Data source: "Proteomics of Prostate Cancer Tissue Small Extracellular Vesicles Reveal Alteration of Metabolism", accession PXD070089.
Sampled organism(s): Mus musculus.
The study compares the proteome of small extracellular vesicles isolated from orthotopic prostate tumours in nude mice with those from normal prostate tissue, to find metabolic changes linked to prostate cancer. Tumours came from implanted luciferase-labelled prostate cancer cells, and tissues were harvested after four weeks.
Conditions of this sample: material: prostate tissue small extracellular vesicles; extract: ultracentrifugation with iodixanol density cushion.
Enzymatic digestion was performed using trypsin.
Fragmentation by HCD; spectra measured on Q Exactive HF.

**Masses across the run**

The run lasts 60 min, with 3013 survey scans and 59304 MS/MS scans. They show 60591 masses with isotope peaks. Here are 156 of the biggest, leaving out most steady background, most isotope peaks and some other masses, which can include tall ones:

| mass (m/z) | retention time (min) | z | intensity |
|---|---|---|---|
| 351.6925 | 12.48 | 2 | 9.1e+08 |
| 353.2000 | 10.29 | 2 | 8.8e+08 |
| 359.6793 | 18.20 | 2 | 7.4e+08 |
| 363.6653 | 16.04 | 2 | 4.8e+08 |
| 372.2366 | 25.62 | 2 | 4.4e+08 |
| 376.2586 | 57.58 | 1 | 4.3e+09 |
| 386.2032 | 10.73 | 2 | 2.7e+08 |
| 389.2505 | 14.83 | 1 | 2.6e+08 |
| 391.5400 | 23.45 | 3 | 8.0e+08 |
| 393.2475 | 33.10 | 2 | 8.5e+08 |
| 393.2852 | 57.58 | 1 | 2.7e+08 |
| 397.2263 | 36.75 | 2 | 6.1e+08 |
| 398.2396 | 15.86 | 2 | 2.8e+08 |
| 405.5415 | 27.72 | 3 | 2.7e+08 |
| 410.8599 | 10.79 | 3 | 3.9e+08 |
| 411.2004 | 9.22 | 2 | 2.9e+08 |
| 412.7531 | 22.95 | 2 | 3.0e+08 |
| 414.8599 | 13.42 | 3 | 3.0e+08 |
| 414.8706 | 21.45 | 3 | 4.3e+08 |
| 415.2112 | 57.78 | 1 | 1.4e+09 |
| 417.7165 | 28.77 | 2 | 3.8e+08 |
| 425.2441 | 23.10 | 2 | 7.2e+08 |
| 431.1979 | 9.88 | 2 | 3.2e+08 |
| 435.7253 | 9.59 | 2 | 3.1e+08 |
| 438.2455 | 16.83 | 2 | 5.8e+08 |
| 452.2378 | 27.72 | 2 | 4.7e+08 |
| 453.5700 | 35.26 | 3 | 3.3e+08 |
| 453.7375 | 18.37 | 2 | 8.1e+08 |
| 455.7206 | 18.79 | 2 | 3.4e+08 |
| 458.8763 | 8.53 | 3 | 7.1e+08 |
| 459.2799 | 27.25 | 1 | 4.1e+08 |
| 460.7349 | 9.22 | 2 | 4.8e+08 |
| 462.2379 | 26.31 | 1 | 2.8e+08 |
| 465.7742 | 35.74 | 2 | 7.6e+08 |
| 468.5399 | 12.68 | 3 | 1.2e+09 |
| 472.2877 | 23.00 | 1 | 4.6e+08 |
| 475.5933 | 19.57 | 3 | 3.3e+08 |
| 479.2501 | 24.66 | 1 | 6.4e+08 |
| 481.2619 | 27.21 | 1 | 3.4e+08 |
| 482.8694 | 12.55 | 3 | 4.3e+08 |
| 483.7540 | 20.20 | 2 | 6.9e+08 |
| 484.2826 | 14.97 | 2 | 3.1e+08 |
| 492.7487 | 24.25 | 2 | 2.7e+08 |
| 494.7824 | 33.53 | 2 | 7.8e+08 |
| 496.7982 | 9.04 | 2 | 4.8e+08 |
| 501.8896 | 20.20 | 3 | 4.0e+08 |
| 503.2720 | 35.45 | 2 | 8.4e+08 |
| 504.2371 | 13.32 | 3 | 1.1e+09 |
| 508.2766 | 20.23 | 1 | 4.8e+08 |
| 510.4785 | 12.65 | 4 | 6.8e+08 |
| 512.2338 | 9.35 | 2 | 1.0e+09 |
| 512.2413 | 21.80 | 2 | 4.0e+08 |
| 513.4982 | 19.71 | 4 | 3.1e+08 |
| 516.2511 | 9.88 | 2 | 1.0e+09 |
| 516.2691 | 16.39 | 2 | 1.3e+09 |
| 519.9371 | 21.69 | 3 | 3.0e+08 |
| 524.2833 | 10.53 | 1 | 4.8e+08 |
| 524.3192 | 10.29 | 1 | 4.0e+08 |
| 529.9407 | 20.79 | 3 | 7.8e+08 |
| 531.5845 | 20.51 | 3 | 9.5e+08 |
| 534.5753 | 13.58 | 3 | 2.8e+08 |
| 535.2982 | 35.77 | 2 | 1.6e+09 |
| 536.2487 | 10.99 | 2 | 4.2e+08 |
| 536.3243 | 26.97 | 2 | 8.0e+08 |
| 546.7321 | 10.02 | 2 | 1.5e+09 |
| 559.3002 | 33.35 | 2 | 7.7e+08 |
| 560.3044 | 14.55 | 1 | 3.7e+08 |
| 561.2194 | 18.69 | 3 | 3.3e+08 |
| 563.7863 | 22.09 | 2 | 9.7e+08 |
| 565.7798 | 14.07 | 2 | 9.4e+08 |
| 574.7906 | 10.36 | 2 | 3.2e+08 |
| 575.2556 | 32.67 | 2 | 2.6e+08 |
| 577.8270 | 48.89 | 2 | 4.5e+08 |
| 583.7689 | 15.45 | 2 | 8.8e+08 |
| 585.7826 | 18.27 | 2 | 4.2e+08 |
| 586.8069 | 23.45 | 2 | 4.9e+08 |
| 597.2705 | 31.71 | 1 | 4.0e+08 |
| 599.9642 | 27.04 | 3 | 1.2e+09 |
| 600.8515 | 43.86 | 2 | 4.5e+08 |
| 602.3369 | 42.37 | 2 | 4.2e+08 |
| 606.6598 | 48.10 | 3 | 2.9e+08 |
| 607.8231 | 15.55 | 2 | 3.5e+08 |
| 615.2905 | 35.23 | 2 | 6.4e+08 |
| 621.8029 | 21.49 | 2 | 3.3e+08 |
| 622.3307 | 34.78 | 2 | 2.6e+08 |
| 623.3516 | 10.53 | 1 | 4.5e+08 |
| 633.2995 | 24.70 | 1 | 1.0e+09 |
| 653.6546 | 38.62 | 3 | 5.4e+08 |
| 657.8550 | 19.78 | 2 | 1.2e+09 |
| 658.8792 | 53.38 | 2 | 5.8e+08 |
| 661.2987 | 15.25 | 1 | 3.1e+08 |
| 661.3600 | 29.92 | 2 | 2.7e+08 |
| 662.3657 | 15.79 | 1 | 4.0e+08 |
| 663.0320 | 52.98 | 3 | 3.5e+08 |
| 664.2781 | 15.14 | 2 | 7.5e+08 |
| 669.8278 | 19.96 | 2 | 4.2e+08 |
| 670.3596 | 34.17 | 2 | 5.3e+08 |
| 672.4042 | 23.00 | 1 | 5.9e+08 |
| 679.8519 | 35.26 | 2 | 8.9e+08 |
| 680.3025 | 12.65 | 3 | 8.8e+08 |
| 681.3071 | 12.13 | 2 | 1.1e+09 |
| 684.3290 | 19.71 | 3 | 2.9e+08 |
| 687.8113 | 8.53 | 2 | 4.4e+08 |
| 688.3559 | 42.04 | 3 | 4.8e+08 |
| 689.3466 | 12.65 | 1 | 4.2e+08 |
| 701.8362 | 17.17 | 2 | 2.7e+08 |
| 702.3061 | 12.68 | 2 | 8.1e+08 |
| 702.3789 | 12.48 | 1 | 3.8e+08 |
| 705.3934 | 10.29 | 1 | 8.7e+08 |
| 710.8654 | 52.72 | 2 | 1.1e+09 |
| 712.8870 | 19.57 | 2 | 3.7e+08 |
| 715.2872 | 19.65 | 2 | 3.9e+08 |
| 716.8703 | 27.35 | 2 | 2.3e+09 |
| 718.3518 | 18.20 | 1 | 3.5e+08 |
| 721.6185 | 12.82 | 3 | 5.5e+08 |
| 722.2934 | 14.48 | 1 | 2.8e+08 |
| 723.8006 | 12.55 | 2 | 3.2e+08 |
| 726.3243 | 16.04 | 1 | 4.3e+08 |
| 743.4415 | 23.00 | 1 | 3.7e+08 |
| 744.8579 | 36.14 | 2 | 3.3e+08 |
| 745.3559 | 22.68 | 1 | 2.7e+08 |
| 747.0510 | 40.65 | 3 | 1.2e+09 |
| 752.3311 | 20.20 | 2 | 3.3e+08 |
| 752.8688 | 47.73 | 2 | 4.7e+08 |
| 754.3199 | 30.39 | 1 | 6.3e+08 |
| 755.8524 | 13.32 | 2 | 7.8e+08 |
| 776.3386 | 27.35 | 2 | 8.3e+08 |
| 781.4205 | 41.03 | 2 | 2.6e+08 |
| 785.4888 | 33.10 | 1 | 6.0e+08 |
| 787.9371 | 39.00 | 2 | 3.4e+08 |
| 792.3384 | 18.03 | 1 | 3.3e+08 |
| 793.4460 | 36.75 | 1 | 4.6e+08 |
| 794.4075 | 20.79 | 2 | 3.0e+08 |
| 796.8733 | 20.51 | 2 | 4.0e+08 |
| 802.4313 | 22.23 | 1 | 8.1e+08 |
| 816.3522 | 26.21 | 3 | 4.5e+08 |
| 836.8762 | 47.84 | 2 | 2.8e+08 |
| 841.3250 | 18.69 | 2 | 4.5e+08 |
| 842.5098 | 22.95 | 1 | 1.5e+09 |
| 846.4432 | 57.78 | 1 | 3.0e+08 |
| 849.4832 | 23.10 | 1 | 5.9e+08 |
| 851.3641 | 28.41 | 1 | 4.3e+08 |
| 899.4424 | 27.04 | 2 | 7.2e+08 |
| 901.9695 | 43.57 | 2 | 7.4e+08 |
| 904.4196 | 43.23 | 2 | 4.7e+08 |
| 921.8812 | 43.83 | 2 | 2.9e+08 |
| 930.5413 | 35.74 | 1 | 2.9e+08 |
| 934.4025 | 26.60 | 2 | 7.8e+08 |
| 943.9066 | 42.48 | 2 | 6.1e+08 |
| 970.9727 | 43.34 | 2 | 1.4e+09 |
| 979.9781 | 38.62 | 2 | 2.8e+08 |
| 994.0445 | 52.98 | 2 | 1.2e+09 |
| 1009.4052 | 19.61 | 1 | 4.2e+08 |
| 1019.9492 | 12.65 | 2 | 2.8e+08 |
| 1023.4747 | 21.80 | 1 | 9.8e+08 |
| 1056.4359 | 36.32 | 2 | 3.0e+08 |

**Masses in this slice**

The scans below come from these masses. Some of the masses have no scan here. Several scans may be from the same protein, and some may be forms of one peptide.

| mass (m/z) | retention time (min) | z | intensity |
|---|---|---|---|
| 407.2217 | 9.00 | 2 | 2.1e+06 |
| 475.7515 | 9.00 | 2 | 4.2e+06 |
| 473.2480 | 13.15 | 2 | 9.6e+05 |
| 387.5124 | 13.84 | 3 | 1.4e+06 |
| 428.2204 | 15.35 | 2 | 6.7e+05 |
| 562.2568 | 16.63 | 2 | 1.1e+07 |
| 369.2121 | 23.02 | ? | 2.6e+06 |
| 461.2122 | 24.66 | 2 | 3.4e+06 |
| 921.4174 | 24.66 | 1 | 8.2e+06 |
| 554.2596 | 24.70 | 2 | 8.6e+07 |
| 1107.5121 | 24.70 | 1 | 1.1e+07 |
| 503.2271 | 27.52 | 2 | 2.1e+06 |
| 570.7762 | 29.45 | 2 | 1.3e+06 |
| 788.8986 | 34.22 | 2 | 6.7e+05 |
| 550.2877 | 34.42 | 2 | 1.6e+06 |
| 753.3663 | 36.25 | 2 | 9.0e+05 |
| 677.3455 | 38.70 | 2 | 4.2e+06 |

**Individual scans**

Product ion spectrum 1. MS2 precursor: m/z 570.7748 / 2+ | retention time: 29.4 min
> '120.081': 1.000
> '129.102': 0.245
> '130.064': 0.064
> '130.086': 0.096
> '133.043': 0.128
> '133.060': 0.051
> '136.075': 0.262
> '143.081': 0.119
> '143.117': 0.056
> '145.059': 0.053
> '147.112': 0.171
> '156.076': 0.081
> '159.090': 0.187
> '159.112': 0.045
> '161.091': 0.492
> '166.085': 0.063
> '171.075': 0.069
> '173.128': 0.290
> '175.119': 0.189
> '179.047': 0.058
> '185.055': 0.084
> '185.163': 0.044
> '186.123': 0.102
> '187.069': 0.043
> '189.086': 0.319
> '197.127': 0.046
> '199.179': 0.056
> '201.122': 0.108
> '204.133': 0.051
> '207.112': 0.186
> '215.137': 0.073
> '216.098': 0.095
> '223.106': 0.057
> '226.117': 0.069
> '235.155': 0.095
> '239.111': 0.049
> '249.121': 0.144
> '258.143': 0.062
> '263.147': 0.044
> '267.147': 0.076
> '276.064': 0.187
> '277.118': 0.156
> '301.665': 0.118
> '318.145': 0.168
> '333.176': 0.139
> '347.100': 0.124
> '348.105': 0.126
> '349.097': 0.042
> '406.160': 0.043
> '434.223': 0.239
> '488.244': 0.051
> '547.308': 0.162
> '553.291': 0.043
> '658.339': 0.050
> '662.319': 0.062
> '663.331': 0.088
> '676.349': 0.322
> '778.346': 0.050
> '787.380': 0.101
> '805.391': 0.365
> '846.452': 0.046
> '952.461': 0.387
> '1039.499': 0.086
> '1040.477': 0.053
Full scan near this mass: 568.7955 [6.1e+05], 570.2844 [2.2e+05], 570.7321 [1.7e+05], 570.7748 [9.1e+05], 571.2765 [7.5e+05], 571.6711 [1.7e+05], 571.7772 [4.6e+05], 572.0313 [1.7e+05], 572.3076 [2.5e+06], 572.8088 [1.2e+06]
Annotated peaks:
y(1) +K	147.11
y(3) +GE	333.18
y(4) +T	434.22
y(5) +L	547.31
y(6) +E	676.35
y(7) +E	805.39
y(8) +F	952.46
y(9) +S	1039.50
b(2) +TS	189.09
y(1)-H2O	129.10
y(1)-NH3	130.09
y(2)-H2O	258.14
y(6)-H2O	658.34
y(7)-H2O	787.38
b(2)-H2O	171.08
b(3)-H2O	318.15
a(2)	161.09
GE internal	187.07
LT-H2O internal	197.13
LT internal	215.14
FE-CO internal	249.12
FE internal	277.12
FEE internal	406.16
Imm-F	120.08
Best match: TSFEELTGEK
Match probability: 99%
Lower-ranked matches: -
Source protein: Prostaglandin G/H synthase 2 (Ptgs2, Q05769)

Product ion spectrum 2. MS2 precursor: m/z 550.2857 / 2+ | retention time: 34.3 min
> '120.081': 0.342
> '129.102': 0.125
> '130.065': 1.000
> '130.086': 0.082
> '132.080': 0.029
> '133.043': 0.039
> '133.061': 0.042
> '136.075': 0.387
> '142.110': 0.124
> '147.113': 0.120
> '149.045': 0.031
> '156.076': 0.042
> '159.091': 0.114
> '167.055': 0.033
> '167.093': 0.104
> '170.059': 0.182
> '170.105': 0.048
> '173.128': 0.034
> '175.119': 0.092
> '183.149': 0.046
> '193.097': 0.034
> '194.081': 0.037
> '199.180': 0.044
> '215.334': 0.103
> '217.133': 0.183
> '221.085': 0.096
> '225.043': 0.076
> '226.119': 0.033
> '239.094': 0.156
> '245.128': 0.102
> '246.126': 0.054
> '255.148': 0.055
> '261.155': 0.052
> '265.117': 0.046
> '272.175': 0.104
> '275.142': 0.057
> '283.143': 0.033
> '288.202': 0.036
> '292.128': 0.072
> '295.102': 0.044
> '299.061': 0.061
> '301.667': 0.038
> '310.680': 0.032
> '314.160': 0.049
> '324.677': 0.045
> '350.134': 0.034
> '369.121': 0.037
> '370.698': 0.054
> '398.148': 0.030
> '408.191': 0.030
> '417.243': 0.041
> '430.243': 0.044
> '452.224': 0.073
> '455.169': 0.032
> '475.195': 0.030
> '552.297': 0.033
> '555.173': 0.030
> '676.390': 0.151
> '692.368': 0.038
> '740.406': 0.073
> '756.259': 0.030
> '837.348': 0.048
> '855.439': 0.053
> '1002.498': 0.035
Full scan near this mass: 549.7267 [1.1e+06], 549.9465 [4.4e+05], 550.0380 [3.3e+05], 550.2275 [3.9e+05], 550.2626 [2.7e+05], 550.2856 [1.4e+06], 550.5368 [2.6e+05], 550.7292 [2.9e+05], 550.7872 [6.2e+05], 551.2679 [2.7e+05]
Annotated peaks:
y(1) +K	147.11
y(2) +N	261.16
y(4) +GV	417.24
y(6) +FQ	692.37
y(7) +Y	855.44
y(8) +F	1002.50
b(2) +PF	245.13
b(3) +Y	408.19
y(1)-H2O	129.10
y(1)-NH3	130.09
a(2)	217.13
Imm-F	120.08
Imm-Y	136.08
Best match: PFYFQGVNK
Match probability: 80%
Lower-ranked matches: anything else [20%]
Source protein: Beta-glucuronidase (Gusb, P12265), if the peptide is right

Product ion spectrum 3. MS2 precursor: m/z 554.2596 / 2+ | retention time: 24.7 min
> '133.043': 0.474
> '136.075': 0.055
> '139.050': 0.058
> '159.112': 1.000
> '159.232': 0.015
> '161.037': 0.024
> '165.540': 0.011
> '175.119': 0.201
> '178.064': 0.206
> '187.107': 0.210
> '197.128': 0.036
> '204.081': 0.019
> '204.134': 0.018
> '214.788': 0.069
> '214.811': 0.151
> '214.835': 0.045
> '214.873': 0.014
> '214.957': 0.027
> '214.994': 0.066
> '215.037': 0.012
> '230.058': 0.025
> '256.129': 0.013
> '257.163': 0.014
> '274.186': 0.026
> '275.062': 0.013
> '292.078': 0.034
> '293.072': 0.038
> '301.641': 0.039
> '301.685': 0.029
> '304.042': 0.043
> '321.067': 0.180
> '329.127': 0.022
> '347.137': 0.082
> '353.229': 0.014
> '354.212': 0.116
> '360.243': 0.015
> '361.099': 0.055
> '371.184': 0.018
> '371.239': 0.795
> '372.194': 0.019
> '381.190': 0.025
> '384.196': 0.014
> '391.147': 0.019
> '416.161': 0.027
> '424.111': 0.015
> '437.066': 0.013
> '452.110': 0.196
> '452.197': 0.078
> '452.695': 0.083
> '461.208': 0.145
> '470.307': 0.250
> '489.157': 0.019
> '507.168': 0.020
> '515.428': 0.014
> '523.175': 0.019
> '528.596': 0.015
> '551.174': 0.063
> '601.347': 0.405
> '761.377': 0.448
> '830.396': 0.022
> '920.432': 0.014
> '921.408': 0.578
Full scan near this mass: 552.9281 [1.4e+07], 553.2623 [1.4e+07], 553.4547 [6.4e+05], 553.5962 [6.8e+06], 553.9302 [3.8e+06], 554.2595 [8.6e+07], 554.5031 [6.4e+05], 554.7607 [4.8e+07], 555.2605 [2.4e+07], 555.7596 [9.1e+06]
Annotated peaks:
y(1) +R	175.12
y(2) +V	274.19
y(3) +P	371.24
y(4) +V	470.31
y(5) +M	601.35
y(6) +C[Carbamidomethyl]	761.38
y(6)++	381.19
y(7) +C[Carbamidomethyl]	921.41
y(7)++	461.21
b(2) +SV	187.11
b(3) +C[Carbamidomethyl]	347.14
b(4) +C[Carbamidomethyl]	507.17
y(2)-NH3	257.16
y(3)-H2O	353.23
y(3)-NH3	354.21
y(7)-NH3++	452.70
b(3)-H2O	329.13
b(4)-H2O	489.16
a(2)	159.11
VP internal	197.13
C[Carbamidomethyl]M internal	292.08
C[Carbamidomethyl]C[Carbamidomethyl]-CO internal	293.07
C[Carbamidomethyl]C[Carbamidomethyl] internal	321.07
C[Carbamidomethyl]MV internal	391.15
C[Carbamidomethyl]C[Carbamidomethyl]M internal	452.11
VC[Carbamidomethyl]C[Carbamidomethyl]M internal	551.17
Imm-C(cam)	133.04
Best match: SVC[Carbamidomethyl]C[Carbamidomethyl]MVPVR
Match probability: 99%
Lower-ranked matches: -
Source protein: Beta-defensin 50 (Defb50, Q6TU36)

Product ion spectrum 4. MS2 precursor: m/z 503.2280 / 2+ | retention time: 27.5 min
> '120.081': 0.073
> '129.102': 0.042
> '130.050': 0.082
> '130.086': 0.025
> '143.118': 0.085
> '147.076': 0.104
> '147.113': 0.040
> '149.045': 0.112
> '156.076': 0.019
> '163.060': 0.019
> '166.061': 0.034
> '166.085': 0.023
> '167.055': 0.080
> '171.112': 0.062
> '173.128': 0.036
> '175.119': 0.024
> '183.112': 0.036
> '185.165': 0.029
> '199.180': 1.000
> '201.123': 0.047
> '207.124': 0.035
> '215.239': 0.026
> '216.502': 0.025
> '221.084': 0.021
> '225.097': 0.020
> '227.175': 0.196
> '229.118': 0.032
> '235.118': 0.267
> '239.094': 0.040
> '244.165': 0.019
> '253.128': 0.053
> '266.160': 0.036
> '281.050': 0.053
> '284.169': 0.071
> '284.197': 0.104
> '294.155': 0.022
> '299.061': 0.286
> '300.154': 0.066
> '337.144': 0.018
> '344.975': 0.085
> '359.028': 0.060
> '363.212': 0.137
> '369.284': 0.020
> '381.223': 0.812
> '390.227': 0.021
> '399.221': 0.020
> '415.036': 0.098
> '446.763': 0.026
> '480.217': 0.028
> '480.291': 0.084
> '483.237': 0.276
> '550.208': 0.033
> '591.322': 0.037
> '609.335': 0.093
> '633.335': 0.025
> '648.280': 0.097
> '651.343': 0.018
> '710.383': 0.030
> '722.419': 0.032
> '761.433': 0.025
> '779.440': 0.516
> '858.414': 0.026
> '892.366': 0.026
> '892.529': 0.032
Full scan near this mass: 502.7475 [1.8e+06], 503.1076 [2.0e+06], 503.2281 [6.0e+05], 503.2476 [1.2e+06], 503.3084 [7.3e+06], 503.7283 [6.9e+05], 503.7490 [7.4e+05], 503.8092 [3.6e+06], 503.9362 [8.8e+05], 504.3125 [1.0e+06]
Annotated peaks:
y(1) +F	166.09
y(4) +HSC[Carbamidomethyl]	550.21
y(7) +DNL	892.37
b(2) +LD	229.12
a(2)	201.12
Imm-F	120.08
Best match: LDNLHSC[Carbamidomethyl]F
Match probability: 50%
Lower-ranked matches: anything else [50%]
Source protein: Aspartyl aminopeptidase (Dnpep, Q9Z2W0), if the peptide is right

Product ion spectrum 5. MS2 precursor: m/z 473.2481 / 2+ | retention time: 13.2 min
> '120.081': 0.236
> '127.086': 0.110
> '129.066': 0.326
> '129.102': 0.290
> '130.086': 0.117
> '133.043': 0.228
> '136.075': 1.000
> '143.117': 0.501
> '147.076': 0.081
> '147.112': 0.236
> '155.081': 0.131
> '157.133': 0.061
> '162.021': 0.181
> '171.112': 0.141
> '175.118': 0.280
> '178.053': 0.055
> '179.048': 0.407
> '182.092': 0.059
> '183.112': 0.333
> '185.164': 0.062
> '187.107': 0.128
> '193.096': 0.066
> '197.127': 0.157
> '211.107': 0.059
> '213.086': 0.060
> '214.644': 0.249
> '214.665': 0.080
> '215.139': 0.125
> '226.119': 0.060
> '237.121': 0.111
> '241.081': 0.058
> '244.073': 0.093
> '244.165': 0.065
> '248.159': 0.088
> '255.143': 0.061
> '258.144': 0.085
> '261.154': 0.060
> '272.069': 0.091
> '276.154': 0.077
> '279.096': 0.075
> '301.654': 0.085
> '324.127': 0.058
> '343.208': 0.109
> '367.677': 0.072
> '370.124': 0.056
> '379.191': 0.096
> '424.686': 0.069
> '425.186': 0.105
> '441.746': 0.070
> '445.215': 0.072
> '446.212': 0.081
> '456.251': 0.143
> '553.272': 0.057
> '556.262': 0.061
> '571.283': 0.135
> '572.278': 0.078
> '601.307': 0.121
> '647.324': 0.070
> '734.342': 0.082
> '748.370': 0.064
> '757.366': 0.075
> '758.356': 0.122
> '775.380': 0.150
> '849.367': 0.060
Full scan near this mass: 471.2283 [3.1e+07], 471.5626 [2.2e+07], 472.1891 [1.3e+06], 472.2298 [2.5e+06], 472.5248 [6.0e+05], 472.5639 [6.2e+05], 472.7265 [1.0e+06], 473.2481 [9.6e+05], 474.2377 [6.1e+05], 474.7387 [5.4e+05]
Annotated peaks:
y(1) +K	147.11
y(2) +E	276.15
y(5) +EEL	647.32
y(6) +Q	775.38
b(2) +AV	171.11
y(1)-H2O	129.10
y(1)-NH3	130.09
y(2)-H2O	258.14
y(6)-H2O	757.37
y(6)-NH3	758.36
y(6)-H2O++	379.19
a(2)	143.12
Best match: AVQEELEK
Match probability: 98%
Lower-ranked matches: -
Source protein: Aspartyl aminopeptidase (Dnpep, Q9Z2W0)

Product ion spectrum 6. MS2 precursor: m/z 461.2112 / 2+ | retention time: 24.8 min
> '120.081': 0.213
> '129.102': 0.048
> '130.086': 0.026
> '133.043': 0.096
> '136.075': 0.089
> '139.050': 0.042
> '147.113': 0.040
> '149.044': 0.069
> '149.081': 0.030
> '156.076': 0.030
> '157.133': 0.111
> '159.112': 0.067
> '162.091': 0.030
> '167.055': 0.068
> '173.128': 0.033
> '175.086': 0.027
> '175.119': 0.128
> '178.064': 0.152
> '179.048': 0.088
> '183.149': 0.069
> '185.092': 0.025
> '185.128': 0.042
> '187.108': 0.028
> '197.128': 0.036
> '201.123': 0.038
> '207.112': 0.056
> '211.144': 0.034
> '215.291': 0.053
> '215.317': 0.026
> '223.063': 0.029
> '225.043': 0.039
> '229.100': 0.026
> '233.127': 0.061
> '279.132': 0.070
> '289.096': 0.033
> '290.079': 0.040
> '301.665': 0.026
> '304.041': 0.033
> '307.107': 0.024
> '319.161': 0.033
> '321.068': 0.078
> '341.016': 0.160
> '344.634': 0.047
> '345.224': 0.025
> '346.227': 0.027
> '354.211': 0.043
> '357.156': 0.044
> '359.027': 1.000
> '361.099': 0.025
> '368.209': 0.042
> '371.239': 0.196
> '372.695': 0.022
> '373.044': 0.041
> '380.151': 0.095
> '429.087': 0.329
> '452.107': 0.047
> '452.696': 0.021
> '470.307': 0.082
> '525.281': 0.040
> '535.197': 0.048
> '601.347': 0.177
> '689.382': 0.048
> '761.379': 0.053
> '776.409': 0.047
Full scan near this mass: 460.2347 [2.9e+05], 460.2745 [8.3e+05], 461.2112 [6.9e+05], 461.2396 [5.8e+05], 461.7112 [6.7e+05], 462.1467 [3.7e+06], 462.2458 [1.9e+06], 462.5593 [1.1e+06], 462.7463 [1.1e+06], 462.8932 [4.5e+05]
Compared with scan 3, the neutral mass is about 186.10 Da lighter. The peaks in common include that scan's y(1), y(3), y(4), y(5) and y(6). Shifted by that mass: that scan's b(4) to 321.07 (b(2) here).
Annotated peaks:
y(1) +R	175.12
y(3) +PV	371.24
y(4) +V	470.31
y(5) +M	601.35
y(6) +C[Carbamidomethyl]	761.38
b(2) +C[Carbamidomethyl]C[Carbamidomethyl]	321.07
b(3) +M	452.11
y(3)-NH3	354.21
a(1)	133.04
precursor-NH3++	452.70
Best match: C[Carbamidomethyl]C[Carbamidomethyl]MVPVR
Match probability: 99%
Lower-ranked matches: -
Source protein: Beta-defensin 50 (Defb50, Q6TU36)

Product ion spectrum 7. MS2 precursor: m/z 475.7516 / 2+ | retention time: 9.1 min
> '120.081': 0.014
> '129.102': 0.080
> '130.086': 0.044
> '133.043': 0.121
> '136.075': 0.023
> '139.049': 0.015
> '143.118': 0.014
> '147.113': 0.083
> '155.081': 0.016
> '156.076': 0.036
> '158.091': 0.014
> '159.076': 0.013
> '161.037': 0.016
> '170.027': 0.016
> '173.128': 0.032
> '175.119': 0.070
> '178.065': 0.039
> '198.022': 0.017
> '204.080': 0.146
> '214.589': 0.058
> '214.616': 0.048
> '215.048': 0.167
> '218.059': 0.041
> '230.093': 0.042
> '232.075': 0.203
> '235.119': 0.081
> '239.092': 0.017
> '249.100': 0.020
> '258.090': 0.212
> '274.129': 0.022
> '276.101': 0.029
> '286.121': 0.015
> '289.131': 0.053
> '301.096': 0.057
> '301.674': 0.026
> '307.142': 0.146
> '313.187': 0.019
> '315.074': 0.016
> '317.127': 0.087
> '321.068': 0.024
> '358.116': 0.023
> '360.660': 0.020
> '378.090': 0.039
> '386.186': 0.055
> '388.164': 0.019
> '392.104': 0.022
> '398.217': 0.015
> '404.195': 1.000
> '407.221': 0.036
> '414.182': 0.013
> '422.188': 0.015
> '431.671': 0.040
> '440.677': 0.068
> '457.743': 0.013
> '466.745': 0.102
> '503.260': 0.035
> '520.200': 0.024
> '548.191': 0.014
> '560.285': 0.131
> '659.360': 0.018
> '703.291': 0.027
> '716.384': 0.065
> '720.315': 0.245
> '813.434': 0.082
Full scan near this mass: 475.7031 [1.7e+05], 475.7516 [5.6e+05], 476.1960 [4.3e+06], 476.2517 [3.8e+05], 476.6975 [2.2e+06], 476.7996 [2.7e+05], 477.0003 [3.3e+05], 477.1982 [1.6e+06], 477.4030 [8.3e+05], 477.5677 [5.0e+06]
Annotated peaks:
y(1) +R	175.12
y(5)	659.36
y(6) +G	716.38
y(7) +P	813.43
y(7)++	407.22
b(2) +HP	235.12
y(1)-NH3	158.09
y(7)-H2O++	398.22
b(3)-H2O	274.13
precursor-H2O++	466.75
Imm-F	120.08
Best match: HPGTFHVR
Match probability: 60%
Lower-ranked matches: anything else [40%]
Source protein: Beta-defensin 50 (Defb50, Q6TU36), if the peptide is right

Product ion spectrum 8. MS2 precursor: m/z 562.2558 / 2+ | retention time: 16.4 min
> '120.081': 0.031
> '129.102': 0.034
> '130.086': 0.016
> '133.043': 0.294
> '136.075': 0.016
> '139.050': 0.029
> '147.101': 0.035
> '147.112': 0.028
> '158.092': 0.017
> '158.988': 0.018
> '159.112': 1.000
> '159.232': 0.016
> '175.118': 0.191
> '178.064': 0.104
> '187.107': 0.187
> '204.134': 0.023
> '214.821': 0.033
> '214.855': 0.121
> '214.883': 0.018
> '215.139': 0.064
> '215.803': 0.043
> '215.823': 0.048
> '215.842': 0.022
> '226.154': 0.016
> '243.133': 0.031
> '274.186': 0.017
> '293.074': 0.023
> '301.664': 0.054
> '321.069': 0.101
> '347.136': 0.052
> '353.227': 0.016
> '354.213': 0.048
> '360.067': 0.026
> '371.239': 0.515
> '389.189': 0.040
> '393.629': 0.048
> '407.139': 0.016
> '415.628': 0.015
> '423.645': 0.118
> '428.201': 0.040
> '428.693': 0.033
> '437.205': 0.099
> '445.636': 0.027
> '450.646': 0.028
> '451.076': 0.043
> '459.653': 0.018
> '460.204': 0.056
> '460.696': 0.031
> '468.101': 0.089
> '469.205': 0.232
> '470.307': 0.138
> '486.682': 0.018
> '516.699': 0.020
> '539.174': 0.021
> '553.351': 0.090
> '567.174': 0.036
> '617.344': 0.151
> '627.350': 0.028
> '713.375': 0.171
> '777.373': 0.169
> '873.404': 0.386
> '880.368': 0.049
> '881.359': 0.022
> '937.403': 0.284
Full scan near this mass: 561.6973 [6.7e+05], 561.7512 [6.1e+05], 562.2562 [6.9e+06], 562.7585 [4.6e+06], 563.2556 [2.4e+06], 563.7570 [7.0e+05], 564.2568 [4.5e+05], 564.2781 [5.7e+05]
Against scan 3, the neutral mass is about 15.99 Da heavier. Shared peaks include scan 3's b(2), b(3), y(1), y(2), y(3) and y(4). Moved by the same mass, divided by the ion's charge: that scan's y(5) to 617.34, y(6) to 777.37, y(6)++ to 389.19, y(7) to 937.40, y(7)++ to 469.21.
Annotated peaks:
y(1) +R	175.12
y(2) +V	274.19
y(3) +P	371.24
y(4) +V	470.31
y(5) +M[Oxidation]	617.34
y(6) +C[Carbamidomethyl]	777.37
y(6)++	389.19
y(7) +C[Carbamidomethyl]	937.40
y(7)++	469.21
b(2) +SV	187.11
b(3) +C[Carbamidomethyl]	347.14
y(1)-NH3	158.09
y(3)-H2O	353.23
y(3)-NH3	354.21
y(6)-CH4SO	713.38
y(7)-CH4SO	873.40
y(7)-CH4SO++	437.21
y(7)-NH3++	460.70
a(2)	159.11
C[Carbamidomethyl]C[Carbamidomethyl]-CO internal	293.07
C[Carbamidomethyl]C[Carbamidomethyl] internal	321.07
C[Carbamidomethyl]M[Oxidation]V internal	407.14
C[Carbamidomethyl]C[Carbamidomethyl]M[Oxidation] internal	468.10
VC[Carbamidomethyl]C[Carbamidomethyl]M[Oxidation] internal	567.17
Imm-C(cam)	133.04
Best match: SVC[Carbamidomethyl]C[Carbamidomethyl]M[Oxidation]VPVR
Match probability: 99%
Lower-ranked matches: -
Source protein: Beta-defensin 50 (Defb50, Q6TU36)

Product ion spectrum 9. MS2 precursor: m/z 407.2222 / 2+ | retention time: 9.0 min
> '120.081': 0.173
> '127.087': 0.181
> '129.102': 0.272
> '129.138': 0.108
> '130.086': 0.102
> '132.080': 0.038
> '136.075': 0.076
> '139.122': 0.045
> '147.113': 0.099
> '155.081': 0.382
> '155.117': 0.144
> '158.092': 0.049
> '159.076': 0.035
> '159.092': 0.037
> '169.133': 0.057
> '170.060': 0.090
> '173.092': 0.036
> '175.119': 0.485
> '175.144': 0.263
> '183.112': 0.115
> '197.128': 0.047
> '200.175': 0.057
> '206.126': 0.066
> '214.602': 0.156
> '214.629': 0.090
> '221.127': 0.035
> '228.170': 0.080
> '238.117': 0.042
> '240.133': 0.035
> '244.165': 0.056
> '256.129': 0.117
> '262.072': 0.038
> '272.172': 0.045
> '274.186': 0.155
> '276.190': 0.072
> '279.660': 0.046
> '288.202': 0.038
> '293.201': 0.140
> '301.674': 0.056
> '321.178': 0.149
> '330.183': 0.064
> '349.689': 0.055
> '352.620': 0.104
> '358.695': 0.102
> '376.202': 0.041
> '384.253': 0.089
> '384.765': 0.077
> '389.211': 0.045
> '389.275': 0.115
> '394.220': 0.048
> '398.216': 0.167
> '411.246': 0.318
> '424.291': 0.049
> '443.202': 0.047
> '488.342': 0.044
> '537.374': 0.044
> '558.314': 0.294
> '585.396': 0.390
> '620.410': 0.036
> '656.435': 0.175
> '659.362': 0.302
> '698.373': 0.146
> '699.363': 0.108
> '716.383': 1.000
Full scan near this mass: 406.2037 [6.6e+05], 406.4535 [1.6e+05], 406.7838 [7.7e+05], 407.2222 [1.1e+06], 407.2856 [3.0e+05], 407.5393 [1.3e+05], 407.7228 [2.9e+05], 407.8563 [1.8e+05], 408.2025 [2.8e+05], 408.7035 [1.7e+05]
Annotated peaks:
y(1) +R	175.12
y(2) +V	274.19
y(3) +H	411.25
y(4) +F	558.31
y(4)++	279.66
y(5) +T	659.36
y(5)++	330.18
y(6) +G	716.38
y(6)++	358.70
b(2) +PG	155.08
b(3) +T	256.13
y(1)-NH3	158.09
y(3)-NH3	394.22
y(5)-H2O++	321.18
y(6)-H2O	698.37
y(6)-H2O++	349.69
b(3)-H2O	238.12
a(2)	127.09
precursor-H2O++	398.22
GT internal	159.08
GTFH internal	443.20
Imm-F	120.08
Best match: PGTFHVR
Match probability: 99%
Lower-ranked matches: -
Source protein: Beta-defensin 50 (Defb50, Q6TU36)

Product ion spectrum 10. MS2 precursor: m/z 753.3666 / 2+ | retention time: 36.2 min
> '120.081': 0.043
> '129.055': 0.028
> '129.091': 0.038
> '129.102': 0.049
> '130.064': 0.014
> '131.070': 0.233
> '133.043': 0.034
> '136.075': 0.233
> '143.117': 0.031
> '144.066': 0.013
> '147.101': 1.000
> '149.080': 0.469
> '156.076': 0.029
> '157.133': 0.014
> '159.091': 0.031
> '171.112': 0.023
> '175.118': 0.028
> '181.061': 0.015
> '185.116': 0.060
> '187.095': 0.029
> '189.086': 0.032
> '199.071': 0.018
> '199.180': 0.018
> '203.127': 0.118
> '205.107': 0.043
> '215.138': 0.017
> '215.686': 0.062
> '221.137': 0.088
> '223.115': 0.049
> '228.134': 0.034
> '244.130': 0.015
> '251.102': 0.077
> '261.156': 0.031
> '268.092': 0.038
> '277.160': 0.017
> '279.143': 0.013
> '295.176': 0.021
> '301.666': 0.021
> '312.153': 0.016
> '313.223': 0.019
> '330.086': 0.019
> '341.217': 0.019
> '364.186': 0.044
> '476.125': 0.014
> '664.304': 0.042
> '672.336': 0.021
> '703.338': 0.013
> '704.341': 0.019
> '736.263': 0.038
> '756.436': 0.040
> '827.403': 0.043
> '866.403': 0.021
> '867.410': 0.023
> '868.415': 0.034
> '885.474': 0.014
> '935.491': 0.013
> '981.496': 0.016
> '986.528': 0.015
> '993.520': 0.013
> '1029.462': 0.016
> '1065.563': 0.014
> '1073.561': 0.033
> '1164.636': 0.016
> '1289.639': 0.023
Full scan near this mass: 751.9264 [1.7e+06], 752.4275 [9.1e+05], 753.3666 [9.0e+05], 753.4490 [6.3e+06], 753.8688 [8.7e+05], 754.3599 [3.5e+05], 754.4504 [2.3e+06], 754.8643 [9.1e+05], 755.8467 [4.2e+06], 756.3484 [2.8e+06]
Annotated peaks:
y(1) +H	156.08
y(7)	827.40
y(9) +DS	1029.46
b(2) +SY	251.10
b(3) +L	364.19
Imm-Y	136.08
Best match: SYLIDSPPTYNVH
Match probability: 40%
Lower-ranked matches: anything else [60%]
Source protein: Prostaglandin G/H synthase 2 (Ptgs2, Q05769), if the peptide is right

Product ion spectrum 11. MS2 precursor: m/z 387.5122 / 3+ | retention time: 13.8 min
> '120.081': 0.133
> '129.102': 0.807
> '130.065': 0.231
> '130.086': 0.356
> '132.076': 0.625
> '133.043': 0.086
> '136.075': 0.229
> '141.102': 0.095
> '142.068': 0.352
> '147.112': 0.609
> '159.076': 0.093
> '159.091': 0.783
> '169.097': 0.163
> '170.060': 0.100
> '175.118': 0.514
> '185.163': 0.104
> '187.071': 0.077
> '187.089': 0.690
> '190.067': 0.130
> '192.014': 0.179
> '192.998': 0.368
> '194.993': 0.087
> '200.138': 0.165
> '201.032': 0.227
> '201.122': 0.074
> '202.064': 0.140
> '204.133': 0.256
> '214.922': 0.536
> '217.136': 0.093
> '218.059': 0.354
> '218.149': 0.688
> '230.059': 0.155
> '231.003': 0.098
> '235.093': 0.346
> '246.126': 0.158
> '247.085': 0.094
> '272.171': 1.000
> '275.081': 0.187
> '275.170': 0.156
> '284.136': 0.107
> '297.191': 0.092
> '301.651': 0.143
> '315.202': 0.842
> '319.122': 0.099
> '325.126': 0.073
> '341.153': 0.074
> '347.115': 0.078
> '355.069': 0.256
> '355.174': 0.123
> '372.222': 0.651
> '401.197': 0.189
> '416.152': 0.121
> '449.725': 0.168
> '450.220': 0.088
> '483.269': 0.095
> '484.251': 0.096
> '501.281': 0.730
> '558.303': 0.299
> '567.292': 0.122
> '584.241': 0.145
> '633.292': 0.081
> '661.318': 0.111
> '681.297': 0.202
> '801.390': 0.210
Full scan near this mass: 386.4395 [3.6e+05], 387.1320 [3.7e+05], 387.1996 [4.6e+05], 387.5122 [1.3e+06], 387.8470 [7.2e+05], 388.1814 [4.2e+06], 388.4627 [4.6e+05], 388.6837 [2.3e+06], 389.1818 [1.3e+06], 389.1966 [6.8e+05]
Annotated peaks:
y(1) +K	147.11
y(2) +A	218.15
y(5) +HYD	633.29
y(7) +PA	801.39
y(7)++	401.20
y(8)++ +P	449.73
y(1)-H2O	129.10
y(1)-NH3	130.09
y(2)-H2O	200.14
y(2)-NH3	201.12
a(2)	235.09
Imm-Y	136.08
Best match: MMPPAHYDAK
Match probability: 99%
Lower-ranked matches: -
Source protein: Annexin A6 (Anxa6, P14824)

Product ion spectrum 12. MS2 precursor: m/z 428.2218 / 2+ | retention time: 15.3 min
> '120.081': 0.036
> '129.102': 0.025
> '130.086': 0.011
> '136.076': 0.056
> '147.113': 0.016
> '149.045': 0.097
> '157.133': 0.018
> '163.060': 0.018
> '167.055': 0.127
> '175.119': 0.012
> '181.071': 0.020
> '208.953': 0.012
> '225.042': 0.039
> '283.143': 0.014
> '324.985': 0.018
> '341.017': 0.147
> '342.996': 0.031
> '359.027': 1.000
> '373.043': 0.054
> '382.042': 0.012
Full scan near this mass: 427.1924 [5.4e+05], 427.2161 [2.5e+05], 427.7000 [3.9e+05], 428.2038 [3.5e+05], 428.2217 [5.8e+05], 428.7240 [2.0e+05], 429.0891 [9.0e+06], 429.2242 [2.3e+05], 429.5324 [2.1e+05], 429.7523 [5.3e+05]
Annotated peaks:
y(1) +K	147.11
y(1)-H2O	129.10
y(1)-NH3	130.09
a(2)	283.14
Imm-F	120.08
Imm-Y	136.08
Best match: YFQGVNK
Match probability: 25%
Lower-ranked matches: anything else [75%]
Source protein: Beta-glucuronidase (Gusb, P12265), if the peptide is right

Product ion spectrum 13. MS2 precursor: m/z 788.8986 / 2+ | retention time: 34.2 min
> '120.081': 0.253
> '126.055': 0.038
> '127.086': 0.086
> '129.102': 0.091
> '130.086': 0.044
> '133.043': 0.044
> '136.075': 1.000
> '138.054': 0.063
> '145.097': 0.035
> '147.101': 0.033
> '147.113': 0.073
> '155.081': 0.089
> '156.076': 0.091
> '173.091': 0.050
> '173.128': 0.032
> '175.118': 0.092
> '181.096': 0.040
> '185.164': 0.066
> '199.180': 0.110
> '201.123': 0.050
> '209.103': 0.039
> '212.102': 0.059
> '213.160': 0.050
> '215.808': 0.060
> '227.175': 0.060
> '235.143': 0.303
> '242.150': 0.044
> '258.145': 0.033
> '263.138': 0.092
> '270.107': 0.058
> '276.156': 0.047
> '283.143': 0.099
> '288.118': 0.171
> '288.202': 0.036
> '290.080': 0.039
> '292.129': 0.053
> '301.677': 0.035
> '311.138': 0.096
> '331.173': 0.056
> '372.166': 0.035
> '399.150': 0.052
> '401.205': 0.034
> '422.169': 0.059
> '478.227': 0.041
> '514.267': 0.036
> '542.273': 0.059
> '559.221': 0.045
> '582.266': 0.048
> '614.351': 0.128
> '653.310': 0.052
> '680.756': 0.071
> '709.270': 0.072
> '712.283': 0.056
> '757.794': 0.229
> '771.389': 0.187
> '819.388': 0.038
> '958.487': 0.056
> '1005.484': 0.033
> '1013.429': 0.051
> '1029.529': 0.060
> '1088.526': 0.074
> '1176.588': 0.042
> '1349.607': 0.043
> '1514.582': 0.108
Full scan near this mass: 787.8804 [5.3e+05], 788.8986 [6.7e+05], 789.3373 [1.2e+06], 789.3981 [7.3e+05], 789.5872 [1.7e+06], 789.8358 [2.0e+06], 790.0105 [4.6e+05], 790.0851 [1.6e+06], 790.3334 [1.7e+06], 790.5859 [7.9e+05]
Annotated peaks:
y(1) +K	147.11
y(2) +E	276.16
y(5) +PQI	614.35
y(8) +TQD	958.49
y(9) +A	1029.53
y(10) +F	1176.59
b(2) +TA	173.09
b(3) +D	288.12
b(4) +L	401.21
y(1)-H2O	129.10
y(1)-NH3	130.09
y(2)-H2O	258.15
b(2)-H2O	155.08
b(3)-H2O	270.11
a(2)	145.10
Imm-F	120.08
Best match: TADLFATQDPQIEK
Match probability: 99%
Lower-ranked matches: -
Source protein: Estradiol 17-beta-dehydrogenase 11 (Hsd17b11, Q9EQ06)

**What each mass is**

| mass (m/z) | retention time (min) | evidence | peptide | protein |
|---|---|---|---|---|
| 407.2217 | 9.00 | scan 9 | PGTFHVR | Defb50 |
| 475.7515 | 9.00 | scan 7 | HPGTFHVR (uncertain) | Defb50, if the peptide is right |
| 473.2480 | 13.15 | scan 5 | AVQEELEK | Dnpep |
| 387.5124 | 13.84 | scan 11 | MMPPAHYDAK | Anxa6 |
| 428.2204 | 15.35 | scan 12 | YFQGVNK (only a guess) | Gusb, if the peptide is right |
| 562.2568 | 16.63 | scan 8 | SVC[Carbamidomethyl]C[Carbamidomethyl]M[Oxidation]VPVR | Defb50 |
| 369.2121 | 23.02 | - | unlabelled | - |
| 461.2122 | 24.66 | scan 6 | C[Carbamidomethyl]C[Carbamidomethyl]MVPVR | Defb50 |
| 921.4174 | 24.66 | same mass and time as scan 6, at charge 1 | C[Carbamidomethyl]C[Carbamidomethyl]MVPVR | Defb50 |
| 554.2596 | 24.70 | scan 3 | SVC[Carbamidomethyl]C[Carbamidomethyl]MVPVR | Defb50 |
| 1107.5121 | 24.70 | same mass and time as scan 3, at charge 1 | SVC[Carbamidomethyl]C[Carbamidomethyl]MVPVR | Defb50 |
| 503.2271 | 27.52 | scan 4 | LDNLHSC[Carbamidomethyl]F (uncertain) | Dnpep, if the peptide is right |
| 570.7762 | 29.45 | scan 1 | TSFEELTGEK | Ptgs2 |
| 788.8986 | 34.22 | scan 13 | TADLFATQDPQIEK | Hsd17b11 |
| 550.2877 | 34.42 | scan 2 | PFYFQGVNK (uncertain) | Gusb, if the peptide is right |
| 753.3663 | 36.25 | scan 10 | SYLIDSPPTYNVH (only a guess) | Ptgs2, if the peptide is right |
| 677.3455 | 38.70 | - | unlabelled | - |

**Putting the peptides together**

- Scans 3, 6, 8 and 9: 3 peptides of Beta-defensin 50 (Defb50, Q6TU36). These scans cover residues 25-31 and 61-69 of its 73 residues. Scan 7 may belong here too.